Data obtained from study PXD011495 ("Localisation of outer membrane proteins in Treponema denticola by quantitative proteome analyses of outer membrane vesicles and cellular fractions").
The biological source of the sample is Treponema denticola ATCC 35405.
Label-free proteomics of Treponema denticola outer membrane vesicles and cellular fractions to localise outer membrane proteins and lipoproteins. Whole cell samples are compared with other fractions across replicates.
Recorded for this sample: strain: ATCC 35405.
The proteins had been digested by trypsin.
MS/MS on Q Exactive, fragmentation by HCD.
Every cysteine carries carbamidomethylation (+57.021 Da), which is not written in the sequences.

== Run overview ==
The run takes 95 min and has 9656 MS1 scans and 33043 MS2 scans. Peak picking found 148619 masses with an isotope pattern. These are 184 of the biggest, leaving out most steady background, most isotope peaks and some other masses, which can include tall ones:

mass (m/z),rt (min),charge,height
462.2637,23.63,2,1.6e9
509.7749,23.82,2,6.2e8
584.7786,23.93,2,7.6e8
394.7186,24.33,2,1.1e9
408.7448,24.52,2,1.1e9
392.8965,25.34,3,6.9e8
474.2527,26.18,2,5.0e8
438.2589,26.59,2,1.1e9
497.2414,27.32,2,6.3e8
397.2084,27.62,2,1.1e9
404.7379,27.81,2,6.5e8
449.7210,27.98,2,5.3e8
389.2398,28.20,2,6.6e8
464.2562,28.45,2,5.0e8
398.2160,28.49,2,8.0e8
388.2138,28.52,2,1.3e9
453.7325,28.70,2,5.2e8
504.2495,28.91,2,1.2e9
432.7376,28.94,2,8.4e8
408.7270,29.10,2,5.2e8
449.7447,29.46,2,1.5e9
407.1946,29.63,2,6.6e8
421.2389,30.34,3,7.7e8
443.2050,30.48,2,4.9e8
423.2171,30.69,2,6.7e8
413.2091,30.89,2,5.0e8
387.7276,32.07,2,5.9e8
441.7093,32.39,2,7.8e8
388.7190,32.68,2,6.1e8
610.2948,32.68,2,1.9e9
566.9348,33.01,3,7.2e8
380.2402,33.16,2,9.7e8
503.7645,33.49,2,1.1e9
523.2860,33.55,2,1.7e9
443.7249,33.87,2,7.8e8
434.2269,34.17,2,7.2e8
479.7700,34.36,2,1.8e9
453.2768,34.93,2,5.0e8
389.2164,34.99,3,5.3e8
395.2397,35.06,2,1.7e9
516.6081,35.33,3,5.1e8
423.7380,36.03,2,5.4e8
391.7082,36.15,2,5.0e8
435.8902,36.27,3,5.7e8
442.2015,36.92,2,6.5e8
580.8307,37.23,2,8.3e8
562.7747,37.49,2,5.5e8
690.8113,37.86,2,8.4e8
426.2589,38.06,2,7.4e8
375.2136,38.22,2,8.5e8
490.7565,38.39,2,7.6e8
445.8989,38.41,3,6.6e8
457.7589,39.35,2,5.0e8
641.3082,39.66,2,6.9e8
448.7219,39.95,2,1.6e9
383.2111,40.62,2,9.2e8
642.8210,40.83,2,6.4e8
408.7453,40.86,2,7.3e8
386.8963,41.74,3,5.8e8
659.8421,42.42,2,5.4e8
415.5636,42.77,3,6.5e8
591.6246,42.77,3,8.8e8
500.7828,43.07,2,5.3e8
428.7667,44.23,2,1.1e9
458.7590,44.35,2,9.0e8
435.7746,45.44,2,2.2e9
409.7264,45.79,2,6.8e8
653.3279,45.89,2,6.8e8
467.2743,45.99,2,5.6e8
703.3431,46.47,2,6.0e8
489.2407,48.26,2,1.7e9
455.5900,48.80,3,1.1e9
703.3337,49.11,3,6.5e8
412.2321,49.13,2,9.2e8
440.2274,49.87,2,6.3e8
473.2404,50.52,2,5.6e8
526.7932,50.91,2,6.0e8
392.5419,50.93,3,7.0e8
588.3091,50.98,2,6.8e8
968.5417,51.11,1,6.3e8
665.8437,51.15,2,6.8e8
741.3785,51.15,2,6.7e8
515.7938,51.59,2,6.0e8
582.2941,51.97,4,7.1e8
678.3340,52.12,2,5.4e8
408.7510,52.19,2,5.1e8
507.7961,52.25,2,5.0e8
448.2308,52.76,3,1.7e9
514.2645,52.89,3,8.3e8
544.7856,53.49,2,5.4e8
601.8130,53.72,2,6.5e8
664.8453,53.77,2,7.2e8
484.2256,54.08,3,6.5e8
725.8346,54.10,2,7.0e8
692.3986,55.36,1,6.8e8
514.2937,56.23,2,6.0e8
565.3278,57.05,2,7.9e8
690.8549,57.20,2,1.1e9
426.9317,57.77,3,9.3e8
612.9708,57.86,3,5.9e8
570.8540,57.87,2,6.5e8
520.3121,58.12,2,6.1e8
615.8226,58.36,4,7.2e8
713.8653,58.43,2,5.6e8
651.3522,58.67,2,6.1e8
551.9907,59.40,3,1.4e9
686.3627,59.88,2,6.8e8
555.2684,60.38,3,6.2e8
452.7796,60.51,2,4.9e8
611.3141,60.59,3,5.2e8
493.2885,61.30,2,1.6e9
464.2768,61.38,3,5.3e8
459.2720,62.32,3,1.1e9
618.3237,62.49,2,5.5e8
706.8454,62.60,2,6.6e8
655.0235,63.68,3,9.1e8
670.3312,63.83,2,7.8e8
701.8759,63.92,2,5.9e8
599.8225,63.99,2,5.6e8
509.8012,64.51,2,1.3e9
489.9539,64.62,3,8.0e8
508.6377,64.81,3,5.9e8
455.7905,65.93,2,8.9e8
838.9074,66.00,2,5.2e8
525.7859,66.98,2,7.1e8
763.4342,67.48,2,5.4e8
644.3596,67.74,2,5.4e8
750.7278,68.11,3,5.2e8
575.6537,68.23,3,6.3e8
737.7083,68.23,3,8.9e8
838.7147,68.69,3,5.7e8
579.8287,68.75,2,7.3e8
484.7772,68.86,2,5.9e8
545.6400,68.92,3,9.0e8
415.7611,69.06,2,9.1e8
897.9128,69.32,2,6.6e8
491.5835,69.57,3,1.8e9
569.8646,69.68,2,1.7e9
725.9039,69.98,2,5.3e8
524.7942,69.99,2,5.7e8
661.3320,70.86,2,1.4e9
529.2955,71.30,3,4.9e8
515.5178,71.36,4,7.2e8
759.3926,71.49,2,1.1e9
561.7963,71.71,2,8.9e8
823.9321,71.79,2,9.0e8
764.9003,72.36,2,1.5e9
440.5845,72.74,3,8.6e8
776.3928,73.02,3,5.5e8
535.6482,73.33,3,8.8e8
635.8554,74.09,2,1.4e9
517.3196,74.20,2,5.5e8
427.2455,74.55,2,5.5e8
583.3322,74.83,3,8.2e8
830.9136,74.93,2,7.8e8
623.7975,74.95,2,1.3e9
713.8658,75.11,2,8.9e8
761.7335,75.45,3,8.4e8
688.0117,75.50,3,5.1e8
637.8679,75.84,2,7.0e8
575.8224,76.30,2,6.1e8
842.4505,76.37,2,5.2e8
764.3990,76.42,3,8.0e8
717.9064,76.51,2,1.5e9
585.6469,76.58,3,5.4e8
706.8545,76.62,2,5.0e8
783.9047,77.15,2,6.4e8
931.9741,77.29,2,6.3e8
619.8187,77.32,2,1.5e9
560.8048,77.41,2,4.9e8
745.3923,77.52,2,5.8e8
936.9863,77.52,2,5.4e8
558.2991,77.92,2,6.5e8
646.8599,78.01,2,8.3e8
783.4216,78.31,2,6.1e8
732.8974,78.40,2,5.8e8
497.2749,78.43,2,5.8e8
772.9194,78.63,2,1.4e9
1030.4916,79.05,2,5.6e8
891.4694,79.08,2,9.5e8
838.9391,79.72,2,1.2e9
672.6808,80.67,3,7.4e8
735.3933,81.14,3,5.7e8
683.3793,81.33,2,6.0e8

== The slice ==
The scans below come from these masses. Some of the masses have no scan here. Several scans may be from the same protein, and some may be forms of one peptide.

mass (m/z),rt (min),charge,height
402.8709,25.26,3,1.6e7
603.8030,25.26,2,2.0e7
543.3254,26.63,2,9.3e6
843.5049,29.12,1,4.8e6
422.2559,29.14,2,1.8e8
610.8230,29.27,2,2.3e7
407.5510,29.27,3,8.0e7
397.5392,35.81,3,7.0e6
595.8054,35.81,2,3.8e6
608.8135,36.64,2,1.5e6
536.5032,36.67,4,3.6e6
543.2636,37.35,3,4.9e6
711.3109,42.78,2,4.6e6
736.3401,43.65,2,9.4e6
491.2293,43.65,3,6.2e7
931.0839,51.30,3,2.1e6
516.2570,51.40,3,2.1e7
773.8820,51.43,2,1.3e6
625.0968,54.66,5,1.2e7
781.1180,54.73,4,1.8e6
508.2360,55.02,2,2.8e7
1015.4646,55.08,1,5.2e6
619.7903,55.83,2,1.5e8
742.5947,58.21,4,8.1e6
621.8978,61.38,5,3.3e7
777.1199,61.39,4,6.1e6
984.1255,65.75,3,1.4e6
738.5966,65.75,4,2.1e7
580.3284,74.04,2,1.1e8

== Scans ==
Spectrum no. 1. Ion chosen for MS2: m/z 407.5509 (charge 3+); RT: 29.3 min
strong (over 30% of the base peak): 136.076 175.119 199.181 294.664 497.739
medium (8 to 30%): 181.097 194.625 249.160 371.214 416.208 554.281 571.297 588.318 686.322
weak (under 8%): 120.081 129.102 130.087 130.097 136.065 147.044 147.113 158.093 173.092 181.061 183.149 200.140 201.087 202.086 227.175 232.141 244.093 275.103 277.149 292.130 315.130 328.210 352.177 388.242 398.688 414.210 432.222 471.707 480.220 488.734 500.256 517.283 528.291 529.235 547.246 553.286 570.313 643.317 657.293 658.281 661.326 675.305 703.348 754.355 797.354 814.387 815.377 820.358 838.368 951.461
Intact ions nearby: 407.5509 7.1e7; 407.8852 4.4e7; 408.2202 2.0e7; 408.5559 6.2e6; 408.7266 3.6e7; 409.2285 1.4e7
Peptide candidates:
1. ILYQDAEGRR - 99%
Fragment annotation:
| m/z | ion |
|---|---|
| 136.076 | imm Y |
| 158.093 | y1-NH3 |
| 173.092 | internal-AE-CO |
| 175.119 | y1 |
| 194.625 | y3^2 |
| 199.181 | a2 |
| 201.087 | internal-AE |
| 227.175 | b2 |
| 244.093 | internal-QD |
| 292.130 | internal-YQ |
| 294.664 | y5^2 |
| 315.130 | internal-QDA |
| 352.177 | y6^2 |
| 371.214 | y3-NH3 |
| 388.242 | y3 |
| 414.210 | internal-AEGR |
| 416.208 | y7^2 |
| 488.734 | y8-H2O^2 |
| 497.739 | y8^2 |
| 500.256 | y4-NH3 |
| 517.283 | y4 |
| 554.281 | y9^2 |
| 570.313 | y5-H2O |
| 571.297 | y5-NH3 |
| 588.318 | y5 |
| 686.322 | y6-NH3 |
| 703.348 | y6 |
| 814.387 | y7-NH3 |

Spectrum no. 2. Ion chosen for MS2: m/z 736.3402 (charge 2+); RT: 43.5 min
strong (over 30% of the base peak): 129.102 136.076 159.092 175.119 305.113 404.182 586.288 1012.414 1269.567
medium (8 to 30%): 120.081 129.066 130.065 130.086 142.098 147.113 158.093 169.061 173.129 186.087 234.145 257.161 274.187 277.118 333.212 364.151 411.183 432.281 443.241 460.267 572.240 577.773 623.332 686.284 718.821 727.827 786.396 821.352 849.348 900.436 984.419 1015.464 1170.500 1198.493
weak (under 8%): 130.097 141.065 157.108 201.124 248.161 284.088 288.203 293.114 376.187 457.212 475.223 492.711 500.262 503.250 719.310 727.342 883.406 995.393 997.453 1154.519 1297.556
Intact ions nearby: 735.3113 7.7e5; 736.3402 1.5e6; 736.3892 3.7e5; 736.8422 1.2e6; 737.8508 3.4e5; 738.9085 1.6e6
Peptide candidates:
1. GQDRDNYYWVR - 99%
Fragment annotation:
| m/z | ion |
|---|---|
| 136.076 | imm Y |
| 157.108 | y1-H2O |
| 158.093 | a2 |
| 159.092 | imm W |
| 169.061 | b2-NH3 |
| 175.119 | y1 |
| 186.087 | b2 |
| 257.161 | y2-NH3 |
| 274.187 | y2 |
| 284.088 | b3-NH3 |
| 443.241 | y3-NH3 |
| 457.212 | b4 |
| 460.267 | y3 |
| 572.240 | b5 |
| 577.773 | y8-NH3^2 |
| 586.288 | y8^2 |
| 623.332 | y4 |
| 686.284 | b6 |
| 727.827 | prec-NH3^2 |
| 786.396 | y5 |
| 821.352 | a7 |
| 849.348 | b7 |
| 883.406 | y6-NH3 |
| 900.436 | y6 |
| 984.419 | a8 |
| 995.393 | b8-NH3 |
| 997.453 | y7-H2O |
| 1012.414 | b8 |
| 1015.464 | y7 |
| 1170.500 | a9 |
| 1198.493 | b9 |
| 1269.567 | y9-NH3 |
| 1297.556 | b10 |

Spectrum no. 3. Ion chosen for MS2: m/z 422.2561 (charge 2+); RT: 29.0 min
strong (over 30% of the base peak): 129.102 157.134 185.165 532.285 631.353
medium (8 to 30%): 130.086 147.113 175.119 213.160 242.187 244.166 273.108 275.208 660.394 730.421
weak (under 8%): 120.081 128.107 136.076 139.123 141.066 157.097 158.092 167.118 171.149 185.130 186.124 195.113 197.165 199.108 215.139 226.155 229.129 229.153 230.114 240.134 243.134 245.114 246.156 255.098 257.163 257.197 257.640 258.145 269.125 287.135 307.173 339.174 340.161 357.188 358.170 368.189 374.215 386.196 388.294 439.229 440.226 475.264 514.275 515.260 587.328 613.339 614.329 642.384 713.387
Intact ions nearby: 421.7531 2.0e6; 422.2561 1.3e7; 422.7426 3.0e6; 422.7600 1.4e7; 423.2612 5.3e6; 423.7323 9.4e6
Peptide candidates:
1. LVVGTQAR - 99%
Fragment annotation:
| m/z | ion |
|---|---|
| 129.102 | internal-VG-CO |
| 157.097 | internal-VG |
| 158.092 | y1-NH3 |
| 175.119 | y1 |
| 185.165 | a2 |
| 213.160 | b2 |
| 229.129 | y2-NH3 |
| 230.114 | internal-TQ |
| 240.134 | internal-VGT-H2O |
| 246.156 | y2 |
| 257.640 | y5-H2O^2 |
| 258.145 | internal-VGT |
| 269.125 | internal-GTQ-H2O |
| 287.135 | internal-GTQ |
| 307.173 | y6-H2O^2 |
| 357.188 | y3-NH3 |
| 358.170 | internal-GTQA |
| 374.215 | y3 |
| 475.264 | y4 |
| 514.275 | y5-H2O |
| 515.260 | y5-NH3 |
| 532.285 | y5 |
| 613.339 | y6-H2O |
| 614.329 | y6-NH3 |
| 631.353 | y6 |
| 730.421 | y7 |

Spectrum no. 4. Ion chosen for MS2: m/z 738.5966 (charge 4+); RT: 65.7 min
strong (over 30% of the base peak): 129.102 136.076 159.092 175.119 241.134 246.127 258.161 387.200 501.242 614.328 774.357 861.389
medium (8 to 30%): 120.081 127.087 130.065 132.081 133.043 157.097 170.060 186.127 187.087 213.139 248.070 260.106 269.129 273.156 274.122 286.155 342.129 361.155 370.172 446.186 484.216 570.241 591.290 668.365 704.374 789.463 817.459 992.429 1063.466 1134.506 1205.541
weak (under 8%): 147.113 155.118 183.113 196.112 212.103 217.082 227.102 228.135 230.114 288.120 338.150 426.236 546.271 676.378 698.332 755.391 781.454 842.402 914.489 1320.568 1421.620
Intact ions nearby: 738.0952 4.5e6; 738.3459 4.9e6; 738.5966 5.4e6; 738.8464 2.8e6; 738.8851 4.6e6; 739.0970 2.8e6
Peptide candidates:
1. WVCLSGKPEDLDKTDAAAMSCINPDR isolated at M+2 - 99%
Fragment annotation:
| m/z | ion |
|---|---|
| 133.043 | imm C(cam) |
| 159.092 | imm W |
| 175.119 | y1 |
| 212.103 | internal-NP |
| 217.082 | internal-TD |
| 227.102 | internal-PE |
| 228.135 | internal-IN |
| 246.127 | internal-CL-CO |
| 248.070 | internal-SC |
| 258.161 | a2 |
| 260.106 | internal-VC |
| 273.156 | internal-SGK |
| 274.122 | internal-CL |
| 286.155 | b2 |
| 288.120 | internal-TDA |
| 342.129 | internal-PED |
| 361.155 | internal-CLS |
| 370.172 | y3-NH3 |
| 387.200 | y3 |
| 446.186 | b3 |
| 484.216 | y4-NH3 |
| 501.242 | y4 |
| 570.241 | internal-PEDLD |
| 614.328 | y5 |
| 698.332 | internal-PEDLDK |
| 774.357 | y6 |
| 861.389 | y7 |
| 992.429 | y8 |
| 1063.466 | y9 |
| 1134.506 | y10 |
| 1205.541 | y11 |
| 1320.568 | y12 |
| 1421.620 | y13 |

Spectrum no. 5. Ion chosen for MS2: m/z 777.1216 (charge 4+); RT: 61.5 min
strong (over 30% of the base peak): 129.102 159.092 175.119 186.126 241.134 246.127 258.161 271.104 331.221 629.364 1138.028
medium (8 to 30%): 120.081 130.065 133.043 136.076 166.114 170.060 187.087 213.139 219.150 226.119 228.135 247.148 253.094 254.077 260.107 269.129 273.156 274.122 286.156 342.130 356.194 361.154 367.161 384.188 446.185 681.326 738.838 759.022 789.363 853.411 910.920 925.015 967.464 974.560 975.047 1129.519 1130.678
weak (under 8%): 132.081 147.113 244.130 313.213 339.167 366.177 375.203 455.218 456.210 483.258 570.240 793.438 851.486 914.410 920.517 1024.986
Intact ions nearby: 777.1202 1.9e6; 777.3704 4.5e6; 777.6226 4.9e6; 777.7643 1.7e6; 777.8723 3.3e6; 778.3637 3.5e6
Peptide candidates:
1. WVCLSGKPEDLDKTDAAAMSCINPDRR - 90%
Fragment annotation:
| m/z | ion |
|---|---|
| 133.043 | imm C(cam) |
| 159.092 | imm W |
| 166.114 | y2^2 |
| 175.119 | y1 |
| 258.161 | a2 |
| 273.156 | internal-SGK |
| 274.122 | internal-AAM |
| 286.156 | b2 |
| 331.221 | y2 |
| 342.130 | internal-PED |
| 361.154 | internal-CLS |
| 446.185 | b3 |
| 455.218 | internal-PEDL |
| 570.240 | internal-PEDLD |
| 681.326 | y12^2 |
| 738.838 | y13^2 |
| 759.022 | y20^3 |
| 789.363 | y14^2 |
| 853.411 | y15^2 |
| 910.920 | y16^2 |
| 967.464 | y17^2 |
| 1024.986 | y18^2 |
| 1129.519 | y20-NH3^2 |
| 1138.028 | y20^2 |

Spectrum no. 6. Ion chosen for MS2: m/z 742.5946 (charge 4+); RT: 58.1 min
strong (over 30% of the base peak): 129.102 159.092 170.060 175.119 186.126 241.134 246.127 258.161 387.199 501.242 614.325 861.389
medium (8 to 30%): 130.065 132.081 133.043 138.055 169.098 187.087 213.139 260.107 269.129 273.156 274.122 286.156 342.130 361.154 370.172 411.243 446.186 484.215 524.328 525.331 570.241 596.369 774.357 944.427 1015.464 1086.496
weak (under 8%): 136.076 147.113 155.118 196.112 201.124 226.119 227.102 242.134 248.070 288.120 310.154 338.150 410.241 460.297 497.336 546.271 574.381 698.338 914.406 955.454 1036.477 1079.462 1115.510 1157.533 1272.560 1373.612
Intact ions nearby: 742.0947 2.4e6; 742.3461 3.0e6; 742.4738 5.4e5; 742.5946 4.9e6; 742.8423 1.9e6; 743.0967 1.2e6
Peptide candidates:
1. WVCLSGKPEDLDKTDAAAM(ox)SCINPDR isolated at M+2 - 90%
Fragment annotation:
| m/z | ion |
|---|---|
| 133.043 | imm C(cam) |
| 159.092 | imm W |
| 175.119 | y1 |
| 201.124 | internal-LS |
| 227.102 | internal-PE |
| 246.127 | internal-CL-CO |
| 248.070 | internal-SC |
| 258.161 | a2 |
| 260.107 | internal-VC |
| 273.156 | internal-SGK |
| 274.122 | internal-CL |
| 286.156 | b2 |
| 288.120 | internal-TDA |
| 342.130 | internal-PED |
| 361.154 | internal-CLS |
| 370.172 | y3-NH3 |
| 387.199 | y3 |
| 446.186 | b3 |
| 484.215 | y4-NH3 |
| 501.242 | y4 |
| 570.241 | internal-PEDLD |
| 614.325 | y5 |
| 698.338 | internal-PEDLDK |
| 774.357 | y6 |
| 861.389 | y7 |
| 944.427 | y8-CH4SO |
| 1015.464 | y9-CH4SO |
| 1079.462 | y9 |
| 1086.496 | y10-CH4SO |
| 1157.533 | y11-CH4SO |
| 1272.560 | y12-CH4SO |
| 1373.612 | y13-CH4SO |

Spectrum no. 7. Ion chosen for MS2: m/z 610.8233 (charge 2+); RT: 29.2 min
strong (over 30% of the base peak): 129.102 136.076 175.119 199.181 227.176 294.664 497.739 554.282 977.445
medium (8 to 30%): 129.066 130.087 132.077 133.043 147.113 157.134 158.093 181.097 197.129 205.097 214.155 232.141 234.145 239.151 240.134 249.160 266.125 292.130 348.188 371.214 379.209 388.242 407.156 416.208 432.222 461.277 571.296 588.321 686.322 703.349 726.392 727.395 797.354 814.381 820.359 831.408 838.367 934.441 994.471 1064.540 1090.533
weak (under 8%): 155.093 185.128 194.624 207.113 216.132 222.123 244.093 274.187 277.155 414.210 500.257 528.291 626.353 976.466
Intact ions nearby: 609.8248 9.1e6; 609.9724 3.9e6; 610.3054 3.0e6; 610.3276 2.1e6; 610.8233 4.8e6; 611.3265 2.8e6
Same neutral mass as scan 1, at another charge and at about the same time. The peaks in common include scan 1's y1, y3, y5, y5^2, y6, y7^2, y8^2 and y9^2.
Peptide candidates:
1. ILYQDAEGRR - 99%
Fragment annotation:
| m/z | ion |
|---|---|
| 136.076 | imm Y |
| 158.093 | y1-NH3 |
| 175.119 | y1 |
| 199.181 | a2 |
| 227.176 | b2 |
| 244.093 | internal-QD |
| 249.160 | internal-LY-CO |
| 277.155 | internal-LY |
| 292.130 | internal-YQ |
| 294.664 | y5^2 |
| 371.214 | y3-NH3 |
| 388.242 | y3 |
| 407.156 | internal-YQD |
| 414.210 | internal-AEGR |
| 416.208 | y7^2 |
| 497.739 | y8^2 |
| 500.257 | y4-NH3 |
| 554.282 | y9^2 |
| 571.296 | y5-NH3 |
| 588.321 | y5 |
| 686.322 | y6-NH3 |
| 703.349 | y6 |
| 814.381 | y7-NH3 |
| 831.408 | y7 |
| 976.466 | y8-H2O |
| 977.445 | y8-NH3 |
| 994.471 | y8 |
| 1090.533 | y9-NH3 |

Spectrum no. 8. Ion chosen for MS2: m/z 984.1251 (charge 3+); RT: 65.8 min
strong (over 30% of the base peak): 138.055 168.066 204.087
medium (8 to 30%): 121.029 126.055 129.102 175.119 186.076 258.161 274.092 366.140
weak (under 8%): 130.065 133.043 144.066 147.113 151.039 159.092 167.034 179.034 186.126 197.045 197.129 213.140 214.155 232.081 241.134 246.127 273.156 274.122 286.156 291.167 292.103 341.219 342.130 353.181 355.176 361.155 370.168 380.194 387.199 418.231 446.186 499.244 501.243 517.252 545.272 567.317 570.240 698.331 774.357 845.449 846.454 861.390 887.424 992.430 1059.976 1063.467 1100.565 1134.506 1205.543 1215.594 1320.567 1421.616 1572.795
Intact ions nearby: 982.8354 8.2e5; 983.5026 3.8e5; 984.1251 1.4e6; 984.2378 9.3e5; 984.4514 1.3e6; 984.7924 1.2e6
Peptide candidates:
1. WVCLSGKPEDLDKTDAAAMSCINPDR isolated at M+1 - 99%
Fragment annotation:
| m/z | ion |
|---|---|
| 133.043 | imm C(cam) |
| 159.092 | imm W |
| 175.119 | y1 |
| 258.161 | a2 |
| 273.156 | internal-SGK |
| 274.122 | internal-AAM |
| 286.156 | b2 |
| 342.130 | internal-PED |
| 361.155 | internal-CLS |
| 387.199 | y3 |
| 446.186 | b3 |
| 501.243 | y4 |
| 570.240 | internal-PEDLD |
| 774.357 | y6 |
| 861.390 | y7 |
| 992.430 | y8 |
| 1059.976 | y19^2 |
| 1063.467 | y9 |
| 1134.506 | y10 |
| 1205.543 | y11 |
| 1320.567 | y12 |
| 1421.616 | y13 |

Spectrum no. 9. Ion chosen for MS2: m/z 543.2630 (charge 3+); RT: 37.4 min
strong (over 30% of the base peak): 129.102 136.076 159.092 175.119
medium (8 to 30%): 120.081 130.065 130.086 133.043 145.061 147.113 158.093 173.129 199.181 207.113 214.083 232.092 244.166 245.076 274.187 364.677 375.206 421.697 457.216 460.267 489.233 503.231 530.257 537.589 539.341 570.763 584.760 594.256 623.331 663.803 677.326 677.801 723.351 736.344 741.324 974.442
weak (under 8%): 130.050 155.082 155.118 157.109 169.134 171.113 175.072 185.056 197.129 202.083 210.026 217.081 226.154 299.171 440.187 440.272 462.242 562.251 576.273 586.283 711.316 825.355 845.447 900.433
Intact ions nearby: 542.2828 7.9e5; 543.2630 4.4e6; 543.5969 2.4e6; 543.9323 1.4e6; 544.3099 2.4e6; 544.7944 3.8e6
Relative to scan 2, this peptide measures about 156.10 Da heavier. Recurring here: that scan's y1, y2, y3, y4, y6 and y8^2.
Peptide candidates:
1. RGQDRDNYYWVR - 99%
Fragment annotation:
| m/z | ion |
|---|---|
| 136.076 | imm Y |
| 157.109 | y1-H2O |
| 158.093 | y1-NH3 |
| 159.092 | imm W |
| 175.119 | y1 |
| 274.187 | y2 |
| 364.677 | b6^2 |
| 421.697 | b7^2 |
| 440.187 | b4-NH3 |
| 457.216 | b4 |
| 460.267 | y3 |
| 503.231 | b8^2 |
| 537.589 | prec-NH3^3 |
| 584.760 | b9^2 |
| 586.283 | y8^2 |
| 623.331 | y4 |
| 677.801 | b10^2 |
| 711.316 | b6-NH3 |
| 736.344 | y11^2 |
| 825.355 | b7-NH3 |
| 900.433 | y6 |

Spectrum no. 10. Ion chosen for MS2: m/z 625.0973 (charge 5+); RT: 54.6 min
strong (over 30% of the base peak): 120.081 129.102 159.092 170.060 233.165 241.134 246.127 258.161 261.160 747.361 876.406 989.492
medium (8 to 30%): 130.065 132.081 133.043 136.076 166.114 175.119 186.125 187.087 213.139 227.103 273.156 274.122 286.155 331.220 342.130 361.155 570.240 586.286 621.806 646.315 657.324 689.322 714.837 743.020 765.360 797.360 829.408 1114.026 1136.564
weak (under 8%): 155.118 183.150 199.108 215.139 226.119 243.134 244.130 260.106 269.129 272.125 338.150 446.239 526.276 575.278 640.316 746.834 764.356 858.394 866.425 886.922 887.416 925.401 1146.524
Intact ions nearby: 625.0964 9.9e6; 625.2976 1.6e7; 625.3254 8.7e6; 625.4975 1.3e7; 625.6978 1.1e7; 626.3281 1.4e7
Compared with scan 5, this peptide measures about 15.99 Da heavier. Shared peaks include scan 5's b2, y1, y2 and y2^2. Moved by the same mass, divided by the ion's charge: that scan's y12^2 to 689.322, y13^2 to 746.834, y14^2 to 797.360, y20^3 to 764.356.
Peptide candidates:
1. WVCLSGKPEDLDKTDAAAM(ox)SCINPDRR - 90%
Fragment annotation:
| m/z | ion |
|---|---|
| 133.043 | imm C(cam) |
| 159.092 | imm W |
| 166.114 | y2^2 |
| 175.119 | y1 |
| 258.161 | a2 |
| 273.156 | internal-SGK |
| 286.155 | b2 |
| 331.220 | y2 |
| 342.130 | internal-PED |
| 361.155 | internal-CLS |
| 526.276 | y4-NH3 |
| 570.240 | internal-PEDLD |
| 640.316 | y5-NH3 |
| 657.324 | y12-CH4SO^2 |
| 689.322 | y12^2 |
| 714.837 | y13-CH4SO^2 |
| 746.834 | y13^2 |
| 764.356 | y20^3 |
| 765.360 | y14-CH4SO^2 |
| 797.360 | y14^2 |
| 1146.524 | y9-H2O |

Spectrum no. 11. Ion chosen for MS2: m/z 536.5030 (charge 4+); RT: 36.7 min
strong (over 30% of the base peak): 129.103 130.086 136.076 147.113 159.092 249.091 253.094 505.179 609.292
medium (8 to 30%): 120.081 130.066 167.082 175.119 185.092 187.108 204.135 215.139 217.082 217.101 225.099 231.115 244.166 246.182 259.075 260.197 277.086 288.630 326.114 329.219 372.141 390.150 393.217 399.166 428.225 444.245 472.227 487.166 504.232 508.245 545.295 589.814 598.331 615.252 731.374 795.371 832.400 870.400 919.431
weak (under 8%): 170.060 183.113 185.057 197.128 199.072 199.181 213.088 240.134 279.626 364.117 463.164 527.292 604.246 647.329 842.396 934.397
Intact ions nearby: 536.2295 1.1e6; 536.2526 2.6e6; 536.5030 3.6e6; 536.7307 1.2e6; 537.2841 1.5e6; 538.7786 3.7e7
Peptide candidates:
1. DHHDVSGTDSPFRETSNIK isolated at M+1 - 90%
Fragment annotation:
| m/z | ion |
|---|---|
| 120.081 | imm F |
| 129.103 | y1-H2O |
| 130.086 | y1-NH3 |
| 147.113 | y1 |
| 225.099 | a2 |
| 253.094 | b2 |
| 260.197 | y2 |
| 372.141 | b3-H2O |
| 390.150 | b3 |
| 444.245 | y4-NH3 |
| 487.166 | b4-H2O |
| 505.179 | b4 |
| 545.295 | y5-NH3 |
| 589.814 | y10^2 |
| 604.246 | b5 |
| 647.329 | y11^2 |

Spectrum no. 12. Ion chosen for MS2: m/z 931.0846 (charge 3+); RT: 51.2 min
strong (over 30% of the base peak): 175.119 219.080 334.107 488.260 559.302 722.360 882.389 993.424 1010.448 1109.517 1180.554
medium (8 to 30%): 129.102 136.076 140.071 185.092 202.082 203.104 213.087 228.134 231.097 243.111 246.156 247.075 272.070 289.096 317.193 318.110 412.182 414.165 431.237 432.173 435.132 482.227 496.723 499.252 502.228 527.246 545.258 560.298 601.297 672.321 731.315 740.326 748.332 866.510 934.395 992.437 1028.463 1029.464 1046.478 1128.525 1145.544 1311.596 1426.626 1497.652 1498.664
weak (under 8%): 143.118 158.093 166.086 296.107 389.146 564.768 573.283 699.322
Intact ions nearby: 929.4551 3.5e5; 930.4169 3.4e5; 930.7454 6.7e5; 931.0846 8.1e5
Peptide candidates:
1. ETSNIKDGSNVM(ox)ADMAVQCYAGNAAR isolated at M+2 - 99%
Fragment annotation:
| m/z | ion |
|---|---|
| 136.076 | imm Y |
| 158.093 | y1-NH3 |
| 175.119 | y1 |
| 202.082 | internal-SN |
| 203.104 | a2 |
| 213.087 | b2-H2O |
| 219.080 | internal-M(ox)A |
| 228.134 | internal-NI |
| 231.097 | b2 |
| 243.111 | internal-AGN |
| 246.156 | y2 |
| 247.075 | internal-DM |
| 289.096 | internal-QC |
| 317.193 | y3 |
| 318.110 | internal-ADM |
| 334.107 | internal-M(ox)AD |
| 414.165 | b4-H2O |
| 431.237 | y4 |
| 432.173 | b4 |
| 488.260 | y5 |
| 527.246 | b5-H2O |
| 545.258 | b5 |
| 564.768 | b11-NH3^2 |
| 722.360 | y7 |
| 731.315 | b14-NH3^2 |
| 740.326 | y14-H2O^2 |
| 882.389 | y8 |
| 992.437 | y19-H2O^2 |
| 993.424 | y9-NH3 |
| 1010.448 | y9 |
| 1028.463 | b10-H2O |
| 1029.464 | b10-H2O 13C |
| 1046.478 | b10 |
| 1109.517 | y10 |
| 1128.525 | b11-NH3 |
| 1145.544 | b11 |
| 1180.554 | y11 |
| 1311.596 | y12 |
| 1426.626 | y13 |
| 1497.652 | y14 |
| 1498.664 | y14 13C |

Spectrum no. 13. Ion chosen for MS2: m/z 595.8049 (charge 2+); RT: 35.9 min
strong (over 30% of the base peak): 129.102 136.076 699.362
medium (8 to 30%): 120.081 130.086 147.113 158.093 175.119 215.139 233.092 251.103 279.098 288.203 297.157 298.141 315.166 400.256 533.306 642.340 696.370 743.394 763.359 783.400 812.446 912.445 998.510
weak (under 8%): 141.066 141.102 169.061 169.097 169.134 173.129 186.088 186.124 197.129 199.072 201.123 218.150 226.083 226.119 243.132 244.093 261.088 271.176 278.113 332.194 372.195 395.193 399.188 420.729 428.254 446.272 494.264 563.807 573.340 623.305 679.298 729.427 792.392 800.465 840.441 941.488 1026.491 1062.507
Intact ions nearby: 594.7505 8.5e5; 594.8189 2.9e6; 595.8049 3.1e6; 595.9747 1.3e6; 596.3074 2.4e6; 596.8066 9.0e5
Peptide candidates:
1. KGEIGPVMM(ox)GR - 50%
2. KGEIGPVM(ox)MGR - 45%
Fragment annotation (best match):
| m/z | ion |
|---|---|
| 158.093 | y1-NH3 |
| 169.097 | b2-NH3 |
| 175.119 | y1 |
| 186.124 | b2 |
| 297.157 | b3-H2O |
| 298.141 | b3-NH3 |
| 315.166 | b3 |
| 332.194 | b7-H2O^2 |
| 400.256 | a4 |
| 428.254 | b4 |
| 563.807 | prec-CH4SO^2 |
| 642.340 | y6-CH4SO |
| 699.362 | y7-CH4SO |
| 763.359 | y7 |
| 812.446 | b8 |
| 941.488 | y9-CH4SO |
| 998.510 | y10-CH4SO |
| 1062.507 | y10 |
Probable second peptide in the scan: YNESYSASIR [z=2] - b2 278.113, y2 288.203, y4 446.272, y5 533.306, y6 696.370, y7 783.400, y8 912.445, y9 1026.491

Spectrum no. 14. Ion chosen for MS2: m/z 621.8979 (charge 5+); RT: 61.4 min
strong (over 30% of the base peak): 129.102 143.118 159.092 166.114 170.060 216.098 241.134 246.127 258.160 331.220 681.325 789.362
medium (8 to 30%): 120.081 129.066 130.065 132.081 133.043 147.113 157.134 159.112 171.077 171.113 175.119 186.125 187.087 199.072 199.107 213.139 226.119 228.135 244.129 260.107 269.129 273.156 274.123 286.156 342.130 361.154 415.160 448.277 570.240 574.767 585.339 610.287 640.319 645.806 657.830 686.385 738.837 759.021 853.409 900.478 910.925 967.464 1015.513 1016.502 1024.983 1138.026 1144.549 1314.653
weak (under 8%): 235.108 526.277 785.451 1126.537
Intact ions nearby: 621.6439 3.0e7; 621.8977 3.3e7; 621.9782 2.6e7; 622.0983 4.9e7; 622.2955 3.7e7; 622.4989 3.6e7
The same neutral mass as scan 5, in a different charge state and at about the same time. The peaks in common include that scan's y13^2, y14^2, y15^2, y16^2, y17^2, y18^2, y20^2 and y20^3.
Peptide candidates:
1. WVCLSGKPEDLDKTDAAAMSCINPDRR - 99%
Fragment annotation:
| m/z | ion |
|---|---|
| 133.043 | imm C(cam) |
| 159.092 | imm W |
| 166.114 | y2^2 |
| 175.119 | y1 |
| 258.160 | a2 |
| 273.156 | internal-SGK |
| 274.123 | internal-AAM |
| 286.156 | b2 |
| 331.220 | y2 |
| 342.130 | internal-PED |
| 361.154 | internal-CLS |
| 526.277 | y4-NH3 |
| 570.240 | internal-PEDLD |
| 574.767 | y9^2 |
| 610.287 | y10^2 |
| 640.319 | y5-NH3 |
| 645.806 | y11^2 |
| 681.325 | y12^2 |
| 738.837 | y13^2 |
| 759.021 | y20^3 |
| 789.362 | y14^2 |
| 853.409 | y15^2 |
| 910.925 | y16^2 |
| 967.464 | y17^2 |
| 1024.983 | y18^2 |
| 1138.026 | y20^2 |
Probable second peptide in the scan: TNFSVGIEDDVTHTSIK [z=3] - y1 147.113, b2 216.098, y4 448.277, y5 585.339, y6 686.385, y7 785.451, y8 900.478, y9 1015.513, y10 1144.549, y12 1314.653

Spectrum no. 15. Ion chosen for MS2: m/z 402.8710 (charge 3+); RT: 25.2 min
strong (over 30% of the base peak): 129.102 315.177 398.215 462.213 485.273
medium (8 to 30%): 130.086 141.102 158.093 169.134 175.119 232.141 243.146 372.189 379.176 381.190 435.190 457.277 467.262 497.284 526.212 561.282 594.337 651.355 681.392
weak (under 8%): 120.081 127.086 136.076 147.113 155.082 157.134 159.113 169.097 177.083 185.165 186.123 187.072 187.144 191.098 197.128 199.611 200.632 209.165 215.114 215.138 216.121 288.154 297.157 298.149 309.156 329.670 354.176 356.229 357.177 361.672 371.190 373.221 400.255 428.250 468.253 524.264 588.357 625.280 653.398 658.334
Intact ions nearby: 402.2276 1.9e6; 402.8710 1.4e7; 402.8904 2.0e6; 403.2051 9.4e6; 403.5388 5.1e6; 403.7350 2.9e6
Peptide candidates:
1. KGEIGPVM(ox)M(ox)GR - 99%
Fragment annotation:
| m/z | ion |
|---|---|
| 158.093 | y1-NH3 |
| 169.097 | b2-NH3 |
| 175.119 | y1 |
| 186.123 | b2 |
| 215.114 | y2-NH3 |
| 232.141 | y2 |
| 297.157 | b3-H2O |
| 298.149 | y8^3 |
| 315.177 | y3-CH4SO |
| 329.670 | y6-CH4SO^2 |
| 357.177 | internal-GEIG |
| 361.672 | y6^2 |
| 379.176 | y3 |
| 400.255 | a4 |
| 428.250 | b4 |
| 457.277 | a5 |
| 462.213 | y4-CH4SO |
| 467.262 | b5-H2O |
| 485.273 | b5 |
| 526.212 | y4 |
| 561.282 | y5-CH4SO |
| 625.280 | y5 |
| 653.398 | a7 |
| 658.334 | y6-CH4SO |
| 681.392 | b7 |

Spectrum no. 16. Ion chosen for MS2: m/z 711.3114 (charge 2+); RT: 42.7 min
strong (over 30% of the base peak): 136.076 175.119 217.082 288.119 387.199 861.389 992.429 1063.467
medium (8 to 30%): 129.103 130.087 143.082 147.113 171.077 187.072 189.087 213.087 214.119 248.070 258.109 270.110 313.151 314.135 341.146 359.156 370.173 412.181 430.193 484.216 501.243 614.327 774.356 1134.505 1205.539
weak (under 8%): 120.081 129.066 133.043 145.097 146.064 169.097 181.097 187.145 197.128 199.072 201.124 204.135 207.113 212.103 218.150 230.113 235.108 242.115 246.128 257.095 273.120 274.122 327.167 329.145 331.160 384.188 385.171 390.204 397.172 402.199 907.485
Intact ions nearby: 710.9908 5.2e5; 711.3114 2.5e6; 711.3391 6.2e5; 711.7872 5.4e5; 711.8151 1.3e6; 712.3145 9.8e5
Peptide candidates:
1. TDAAAMSCINPDR - 99%
Fragment annotation:
| m/z | ion |
|---|---|
| 133.043 | imm C(cam) |
| 143.082 | internal-AA |
| 175.119 | y1 |
| 187.072 | internal-DA |
| 189.087 | a2 |
| 199.072 | b2-H2O |
| 212.103 | internal-NP |
| 213.087 | internal-PD |
| 214.119 | internal-AAA |
| 217.082 | b2 |
| 246.128 | internal-CI-CO |
| 248.070 | internal-SC |
| 258.109 | internal-DAA |
| 270.110 | b3-H2O |
| 273.120 | y2-NH3 |
| 274.122 | internal-CI |
| 288.119 | b3 |
| 329.145 | internal-DAAA |
| 331.160 | a4 |
| 341.146 | b4-H2O |
| 359.156 | b4 |
| 370.173 | y3-NH3 |
| 387.199 | y3 |
| 402.199 | a5 |
| 412.181 | b5-H2O |
| 430.193 | b5 |
| 484.216 | y4-NH3 |
| 501.243 | y4 |
| 614.327 | y5 |
| 774.356 | y6 |
| 861.389 | y7 |
| 992.429 | y8 |
| 1063.467 | y9 |
| 1134.505 | y10 |
| 1205.539 | y11 |

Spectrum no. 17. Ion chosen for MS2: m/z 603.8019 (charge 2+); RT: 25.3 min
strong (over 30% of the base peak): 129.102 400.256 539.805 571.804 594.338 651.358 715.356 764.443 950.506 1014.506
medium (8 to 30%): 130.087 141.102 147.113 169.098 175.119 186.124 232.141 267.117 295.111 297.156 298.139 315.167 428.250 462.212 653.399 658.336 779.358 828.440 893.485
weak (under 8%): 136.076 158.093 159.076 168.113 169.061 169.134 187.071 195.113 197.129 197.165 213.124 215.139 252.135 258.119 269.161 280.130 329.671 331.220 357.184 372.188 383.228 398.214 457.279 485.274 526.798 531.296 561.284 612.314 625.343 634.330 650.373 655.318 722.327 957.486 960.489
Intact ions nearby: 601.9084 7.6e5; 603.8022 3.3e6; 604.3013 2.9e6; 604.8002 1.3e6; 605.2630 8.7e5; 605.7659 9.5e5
The same neutral mass as scan 15, in a different charge state and at about the same time. Shared peaks include scan 15's b2, b4, b5, y1 and y2.
Peptide candidates:
1. KGEIGPVM(ox)M(ox)GR - 99%
Fragment annotation:
| m/z | ion |
|---|---|
| 158.093 | y1-NH3 |
| 168.113 | b2-H2O |
| 169.098 | b2-NH3 |
| 175.119 | y1 |
| 186.124 | b2 |
| 232.141 | y2 |
| 297.156 | b3-H2O |
| 298.139 | b3-NH3 |
| 315.167 | b3 |
| 400.256 | a4 |
| 428.250 | b4 |
| 457.279 | a5 |
| 462.212 | y4-CH4SO |
| 485.274 | b5 |
| 561.284 | y5-CH4SO |
| 571.804 | prec-CH4SO^2 |
| 658.336 | y6-CH4SO |
| 715.356 | y7-CH4SO |
| 722.327 | y6 |
| 779.358 | y7 |
| 828.440 | y8-CH4SO |
| 957.486 | y9-CH4SO |
| 1014.506 | y10-CH4SO |

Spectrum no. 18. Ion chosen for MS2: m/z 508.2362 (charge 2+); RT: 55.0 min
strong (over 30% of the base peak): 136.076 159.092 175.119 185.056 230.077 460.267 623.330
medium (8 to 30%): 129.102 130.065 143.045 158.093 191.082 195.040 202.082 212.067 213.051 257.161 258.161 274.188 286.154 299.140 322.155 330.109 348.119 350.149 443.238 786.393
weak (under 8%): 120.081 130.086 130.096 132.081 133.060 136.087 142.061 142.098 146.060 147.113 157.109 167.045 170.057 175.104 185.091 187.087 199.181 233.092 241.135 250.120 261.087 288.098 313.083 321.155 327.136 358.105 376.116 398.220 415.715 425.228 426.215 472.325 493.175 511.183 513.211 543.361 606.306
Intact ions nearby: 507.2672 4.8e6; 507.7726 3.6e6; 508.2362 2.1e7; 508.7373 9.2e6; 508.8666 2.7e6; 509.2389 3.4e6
Relative to scan 2, the neutral mass is about 456.21 Da lighter. Shared peaks include that scan's y1, y2, y3, y4 and y5. Moved by the same mass: that scan's b6 to 230.077 (b2 here).
Peptide candidates:
1. DNYYWVR - 99%
Fragment annotation:
| m/z | ion |
|---|---|
| 136.076 | imm Y |
| 157.109 | y1-H2O |
| 158.093 | y1-NH3 |
| 159.092 | imm W |
| 175.119 | y1 |
| 202.082 | a2 |
| 212.067 | b2-H2O |
| 213.051 | b2-NH3 |
| 230.077 | b2 |
| 257.161 | y2-NH3 |
| 258.161 | internal-WV-CO |
| 274.188 | y2 |
| 286.154 | internal-WV |
| 299.140 | internal-YY-CO |
| 322.155 | internal-YW-CO |
| 327.136 | internal-YY |
| 350.149 | internal-YW |
| 376.116 | b3-NH3 |
| 443.238 | y3-NH3 |
| 460.267 | y3 |
| 513.211 | internal-YYW |
| 606.306 | y4-NH3 |
| 623.330 | y4 |
| 786.393 | y5 |

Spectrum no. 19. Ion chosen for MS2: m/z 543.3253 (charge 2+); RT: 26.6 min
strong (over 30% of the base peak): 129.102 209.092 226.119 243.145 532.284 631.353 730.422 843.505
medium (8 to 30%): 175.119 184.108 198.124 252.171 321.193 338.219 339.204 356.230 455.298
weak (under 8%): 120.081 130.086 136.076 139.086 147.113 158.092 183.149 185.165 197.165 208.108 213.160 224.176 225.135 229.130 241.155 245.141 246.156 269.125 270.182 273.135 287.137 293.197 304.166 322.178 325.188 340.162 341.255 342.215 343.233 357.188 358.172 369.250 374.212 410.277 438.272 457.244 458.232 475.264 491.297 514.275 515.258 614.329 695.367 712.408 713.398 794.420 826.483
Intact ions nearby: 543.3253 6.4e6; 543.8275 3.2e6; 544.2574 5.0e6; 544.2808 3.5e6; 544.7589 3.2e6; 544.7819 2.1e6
Relative to scan 3, this peptide measures about 242.14 Da heavier. The peaks in common include scan 3's y1, y2, y3, y4, y5, y6 and y7. Shifted by that mass: that scan's b2 to 455.298 (b4 here).
Peptide candidates:
1. NKLVVGTQAR - 99%
Fragment annotation:
| m/z | ion |
|---|---|
| 158.092 | y1-NH3 |
| 175.119 | y1 |
| 185.165 | internal-LV-CO |
| 213.160 | internal-LV |
| 225.135 | b2-H2O |
| 226.119 | b2-NH3 |
| 229.130 | y2-NH3 |
| 243.145 | b2 |
| 246.156 | y2 |
| 269.125 | internal-GTQ-H2O |
| 287.137 | internal-GTQ |
| 338.219 | b3-H2O |
| 339.204 | b3-NH3 |
| 341.255 | internal-KLV |
| 356.230 | b3 |
| 357.188 | y3-NH3 |
| 358.172 | internal-GTQA |
| 369.250 | internal-LVVG |
| 374.212 | y3 |
| 438.272 | b4-NH3 |
| 455.298 | b4 |
| 458.232 | y4-NH3 |
| 475.264 | y4 |
| 514.275 | y5-H2O |
| 515.258 | y5-NH3 |
| 532.284 | y5 |
| 614.329 | y6-NH3 |
| 631.353 | y6 |
| 712.408 | y7-H2O |
| 713.398 | y7-NH3 |
| 730.422 | y7 |
| 826.483 | y8-NH3 |
| 843.505 | y8 |

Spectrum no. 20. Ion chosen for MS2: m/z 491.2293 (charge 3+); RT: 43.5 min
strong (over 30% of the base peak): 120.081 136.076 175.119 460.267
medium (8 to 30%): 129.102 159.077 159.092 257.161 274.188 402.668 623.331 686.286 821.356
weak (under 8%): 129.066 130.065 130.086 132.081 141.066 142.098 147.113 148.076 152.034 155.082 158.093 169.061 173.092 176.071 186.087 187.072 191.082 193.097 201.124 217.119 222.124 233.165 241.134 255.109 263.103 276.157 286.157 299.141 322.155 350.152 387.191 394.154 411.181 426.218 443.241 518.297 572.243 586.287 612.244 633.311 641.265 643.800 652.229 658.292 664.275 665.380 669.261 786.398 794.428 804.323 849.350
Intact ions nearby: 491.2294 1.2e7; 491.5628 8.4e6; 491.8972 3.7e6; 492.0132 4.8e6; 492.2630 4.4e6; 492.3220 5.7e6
Same neutral mass as scan 2, at another charge and at about the same time. The peaks in common include that scan's b6, b7, y1, y2, y3, y4, y5 and y8^2.
Peptide candidates:
1. GQDRDNYYWVR - 99%
Fragment annotation:
| m/z | ion |
|---|---|
| 136.076 | imm Y |
| 158.093 | a2 |
| 159.092 | imm W |
| 169.061 | b2-NH3 |
| 175.119 | y1 |
| 186.087 | b2 |
| 222.124 | y3-NH3^2 |
| 257.161 | y2-NH3 |
| 274.188 | y2 |
| 286.157 | internal-WV |
| 322.155 | internal-YW-CO |
| 350.152 | internal-YW |
| 443.241 | y3-NH3 |
| 460.267 | y3 |
| 572.243 | b5 |
| 586.287 | y8^2 |
| 623.331 | y4 |
| 643.800 | y9^2 |
| 658.292 | a6 |
| 669.261 | b6-NH3 |
| 686.286 | b6 |
| 786.398 | y5 |
| 821.356 | a7 |
| 849.350 | b7 |

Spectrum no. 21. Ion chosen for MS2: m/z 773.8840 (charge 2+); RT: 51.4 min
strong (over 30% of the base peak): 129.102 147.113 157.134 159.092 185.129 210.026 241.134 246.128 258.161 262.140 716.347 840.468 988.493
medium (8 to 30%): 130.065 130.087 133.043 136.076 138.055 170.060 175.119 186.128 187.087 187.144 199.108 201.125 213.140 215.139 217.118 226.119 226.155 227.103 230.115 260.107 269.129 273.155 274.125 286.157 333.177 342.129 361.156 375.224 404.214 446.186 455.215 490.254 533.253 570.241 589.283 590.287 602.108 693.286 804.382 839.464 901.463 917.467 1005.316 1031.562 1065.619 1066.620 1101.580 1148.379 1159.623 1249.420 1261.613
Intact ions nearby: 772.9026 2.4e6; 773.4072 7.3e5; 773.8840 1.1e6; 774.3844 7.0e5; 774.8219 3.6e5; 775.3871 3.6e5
Peptide candidates:
1. WVCLSGKPEDLDK - 99%
Fragment annotation:
| m/z | ion |
|---|---|
| 129.102 | y1-H2O |
| 130.087 | y1-NH3 |
| 133.043 | imm C(cam) |
| 147.113 | y1 |
| 159.092 | imm W |
| 258.161 | a2 |
| 262.140 | y2 |
| 273.155 | internal-SGK |
| 286.157 | b2 |
| 342.129 | internal-PED |
| 361.156 | internal-CLS |
| 375.224 | y3 |
| 446.186 | b3 |
| 455.215 | internal-PEDL |
| 490.254 | y4 |
| 570.241 | internal-PEDLD |
| 716.347 | y6 |
| 901.463 | y8 |
| 988.493 | y9 |
| 1101.580 | y10 |
| 1261.613 | y11 |

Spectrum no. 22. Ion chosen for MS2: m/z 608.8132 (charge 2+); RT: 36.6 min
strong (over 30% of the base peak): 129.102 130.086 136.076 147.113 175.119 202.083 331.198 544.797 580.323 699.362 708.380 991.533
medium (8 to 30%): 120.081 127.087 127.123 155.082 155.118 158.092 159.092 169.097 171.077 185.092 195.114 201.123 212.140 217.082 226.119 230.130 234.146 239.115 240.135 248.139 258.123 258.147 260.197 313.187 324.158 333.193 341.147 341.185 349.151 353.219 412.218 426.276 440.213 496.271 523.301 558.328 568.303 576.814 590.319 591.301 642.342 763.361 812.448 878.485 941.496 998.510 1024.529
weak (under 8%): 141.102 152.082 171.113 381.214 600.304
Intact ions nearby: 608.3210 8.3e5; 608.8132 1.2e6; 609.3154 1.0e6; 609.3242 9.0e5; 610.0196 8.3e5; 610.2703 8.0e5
Peptide candidates: no peptide assigned

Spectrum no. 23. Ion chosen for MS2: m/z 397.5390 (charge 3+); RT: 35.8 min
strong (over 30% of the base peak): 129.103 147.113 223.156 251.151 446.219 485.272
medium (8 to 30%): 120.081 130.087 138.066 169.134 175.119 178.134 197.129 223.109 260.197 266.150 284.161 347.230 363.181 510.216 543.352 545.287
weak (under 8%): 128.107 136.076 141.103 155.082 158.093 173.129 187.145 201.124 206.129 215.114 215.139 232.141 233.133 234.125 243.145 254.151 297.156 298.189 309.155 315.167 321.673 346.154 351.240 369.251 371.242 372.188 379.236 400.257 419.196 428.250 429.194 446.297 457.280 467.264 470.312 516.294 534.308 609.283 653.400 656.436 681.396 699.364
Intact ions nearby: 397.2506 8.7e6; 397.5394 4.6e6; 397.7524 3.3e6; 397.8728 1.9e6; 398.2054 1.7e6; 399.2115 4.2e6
Relative to scan 17, this peptide measures about 15.99 Da lighter. The peaks in common include scan 17's b3, b4, b5, y1 and y2.
Peptide candidates:
1. KGEIGPVM(ox)MGR - 99%
Fragment annotation:
| m/z | ion |
|---|---|
| 158.093 | y1-NH3 |
| 175.119 | y1 |
| 215.114 | y2-NH3 |
| 232.141 | y2 |
| 297.156 | b3-H2O |
| 315.167 | b3 |
| 346.154 | y3-NH3 |
| 363.181 | y3 |
| 400.257 | a4 |
| 428.250 | b4 |
| 446.219 | y4-CH4SO |
| 457.280 | a5 |
| 467.264 | b5-H2O |
| 485.272 | b5 |
| 510.216 | y4 |
| 545.287 | y5-CH4SO |
| 609.283 | y5 |
| 653.400 | a7 |
| 681.396 | b7 |
| 699.364 | y7-CH4SO |
Probable second peptide in the scan: HIPVSLK [z=2] - y1 147.113, b2 251.151, y2 260.197, y3 347.230, y4 446.297, b5 534.308, y5 543.352, y6 656.436

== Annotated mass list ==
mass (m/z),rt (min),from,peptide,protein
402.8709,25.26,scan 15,KGEIGPVM(ox)M(ox)GR,hutU
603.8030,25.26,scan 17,KGEIGPVM(ox)M(ox)GR,hutU
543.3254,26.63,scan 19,NKLVVGTQAR,hutU
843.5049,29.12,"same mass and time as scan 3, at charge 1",LVVGTQAR,hutU
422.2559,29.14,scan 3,LVVGTQAR,hutU
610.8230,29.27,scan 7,ILYQDAEGRR,hutU
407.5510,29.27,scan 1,ILYQDAEGRR,hutU
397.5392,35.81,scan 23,KGEIGPVM(ox)MGR,hutU
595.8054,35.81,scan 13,KGEIGPVMM(ox)GR (site uncertain),hutU
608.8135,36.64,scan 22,unknown,-
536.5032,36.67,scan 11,DHHDVSGTDSPFRETSNIK isolated at M+1,hutU
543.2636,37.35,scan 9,RGQDRDNYYWVR,hutU
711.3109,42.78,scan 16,TDAAAMSCINPDR,hutU
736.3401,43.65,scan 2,GQDRDNYYWVR,hutU
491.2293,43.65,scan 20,GQDRDNYYWVR,hutU
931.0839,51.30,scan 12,ETSNIKDGSNVM(ox)ADMAVQCYAGNAAR isolated at M+2,hutU
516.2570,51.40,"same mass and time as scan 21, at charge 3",WVCLSGKPEDLDK,hutU
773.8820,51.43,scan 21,WVCLSGKPEDLDK,hutU
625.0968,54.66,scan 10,WVCLSGKPEDLDKTDAAAM(ox)SCINPDRR,hutU
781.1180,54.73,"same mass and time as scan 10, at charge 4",WVCLSGKPEDLDKTDAAAM(ox)SCINPDRR,hutU
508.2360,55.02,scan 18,DNYYWVR,hutU
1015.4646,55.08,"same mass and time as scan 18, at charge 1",DNYYWVR,hutU
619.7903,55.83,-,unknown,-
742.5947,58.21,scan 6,WVCLSGKPEDLDKTDAAAM(ox)SCINPDR isolated at M+2,hutU
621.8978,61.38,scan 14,WVCLSGKPEDLDKTDAAAMSCINPDRR,hutU
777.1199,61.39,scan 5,WVCLSGKPEDLDKTDAAAMSCINPDRR,hutU
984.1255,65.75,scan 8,WVCLSGKPEDLDKTDAAAMSCINPDR isolated at M+1,hutU
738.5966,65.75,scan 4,WVCLSGKPEDLDKTDAAAMSCINPDR isolated at M+2,hutU
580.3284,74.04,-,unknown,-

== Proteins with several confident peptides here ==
- Scans 1, 2, 3, 4, 5, 6, 7, 8, 9, 10, 11, 12, 13, 14, 15, 16, 17, 18, 19, 20, 21 and 23: 13 peptides of Urocanate hydratase (hutU, Q73JG9). These scans cover residues 455-492, 497-516 and 528-577 of its 674 residues.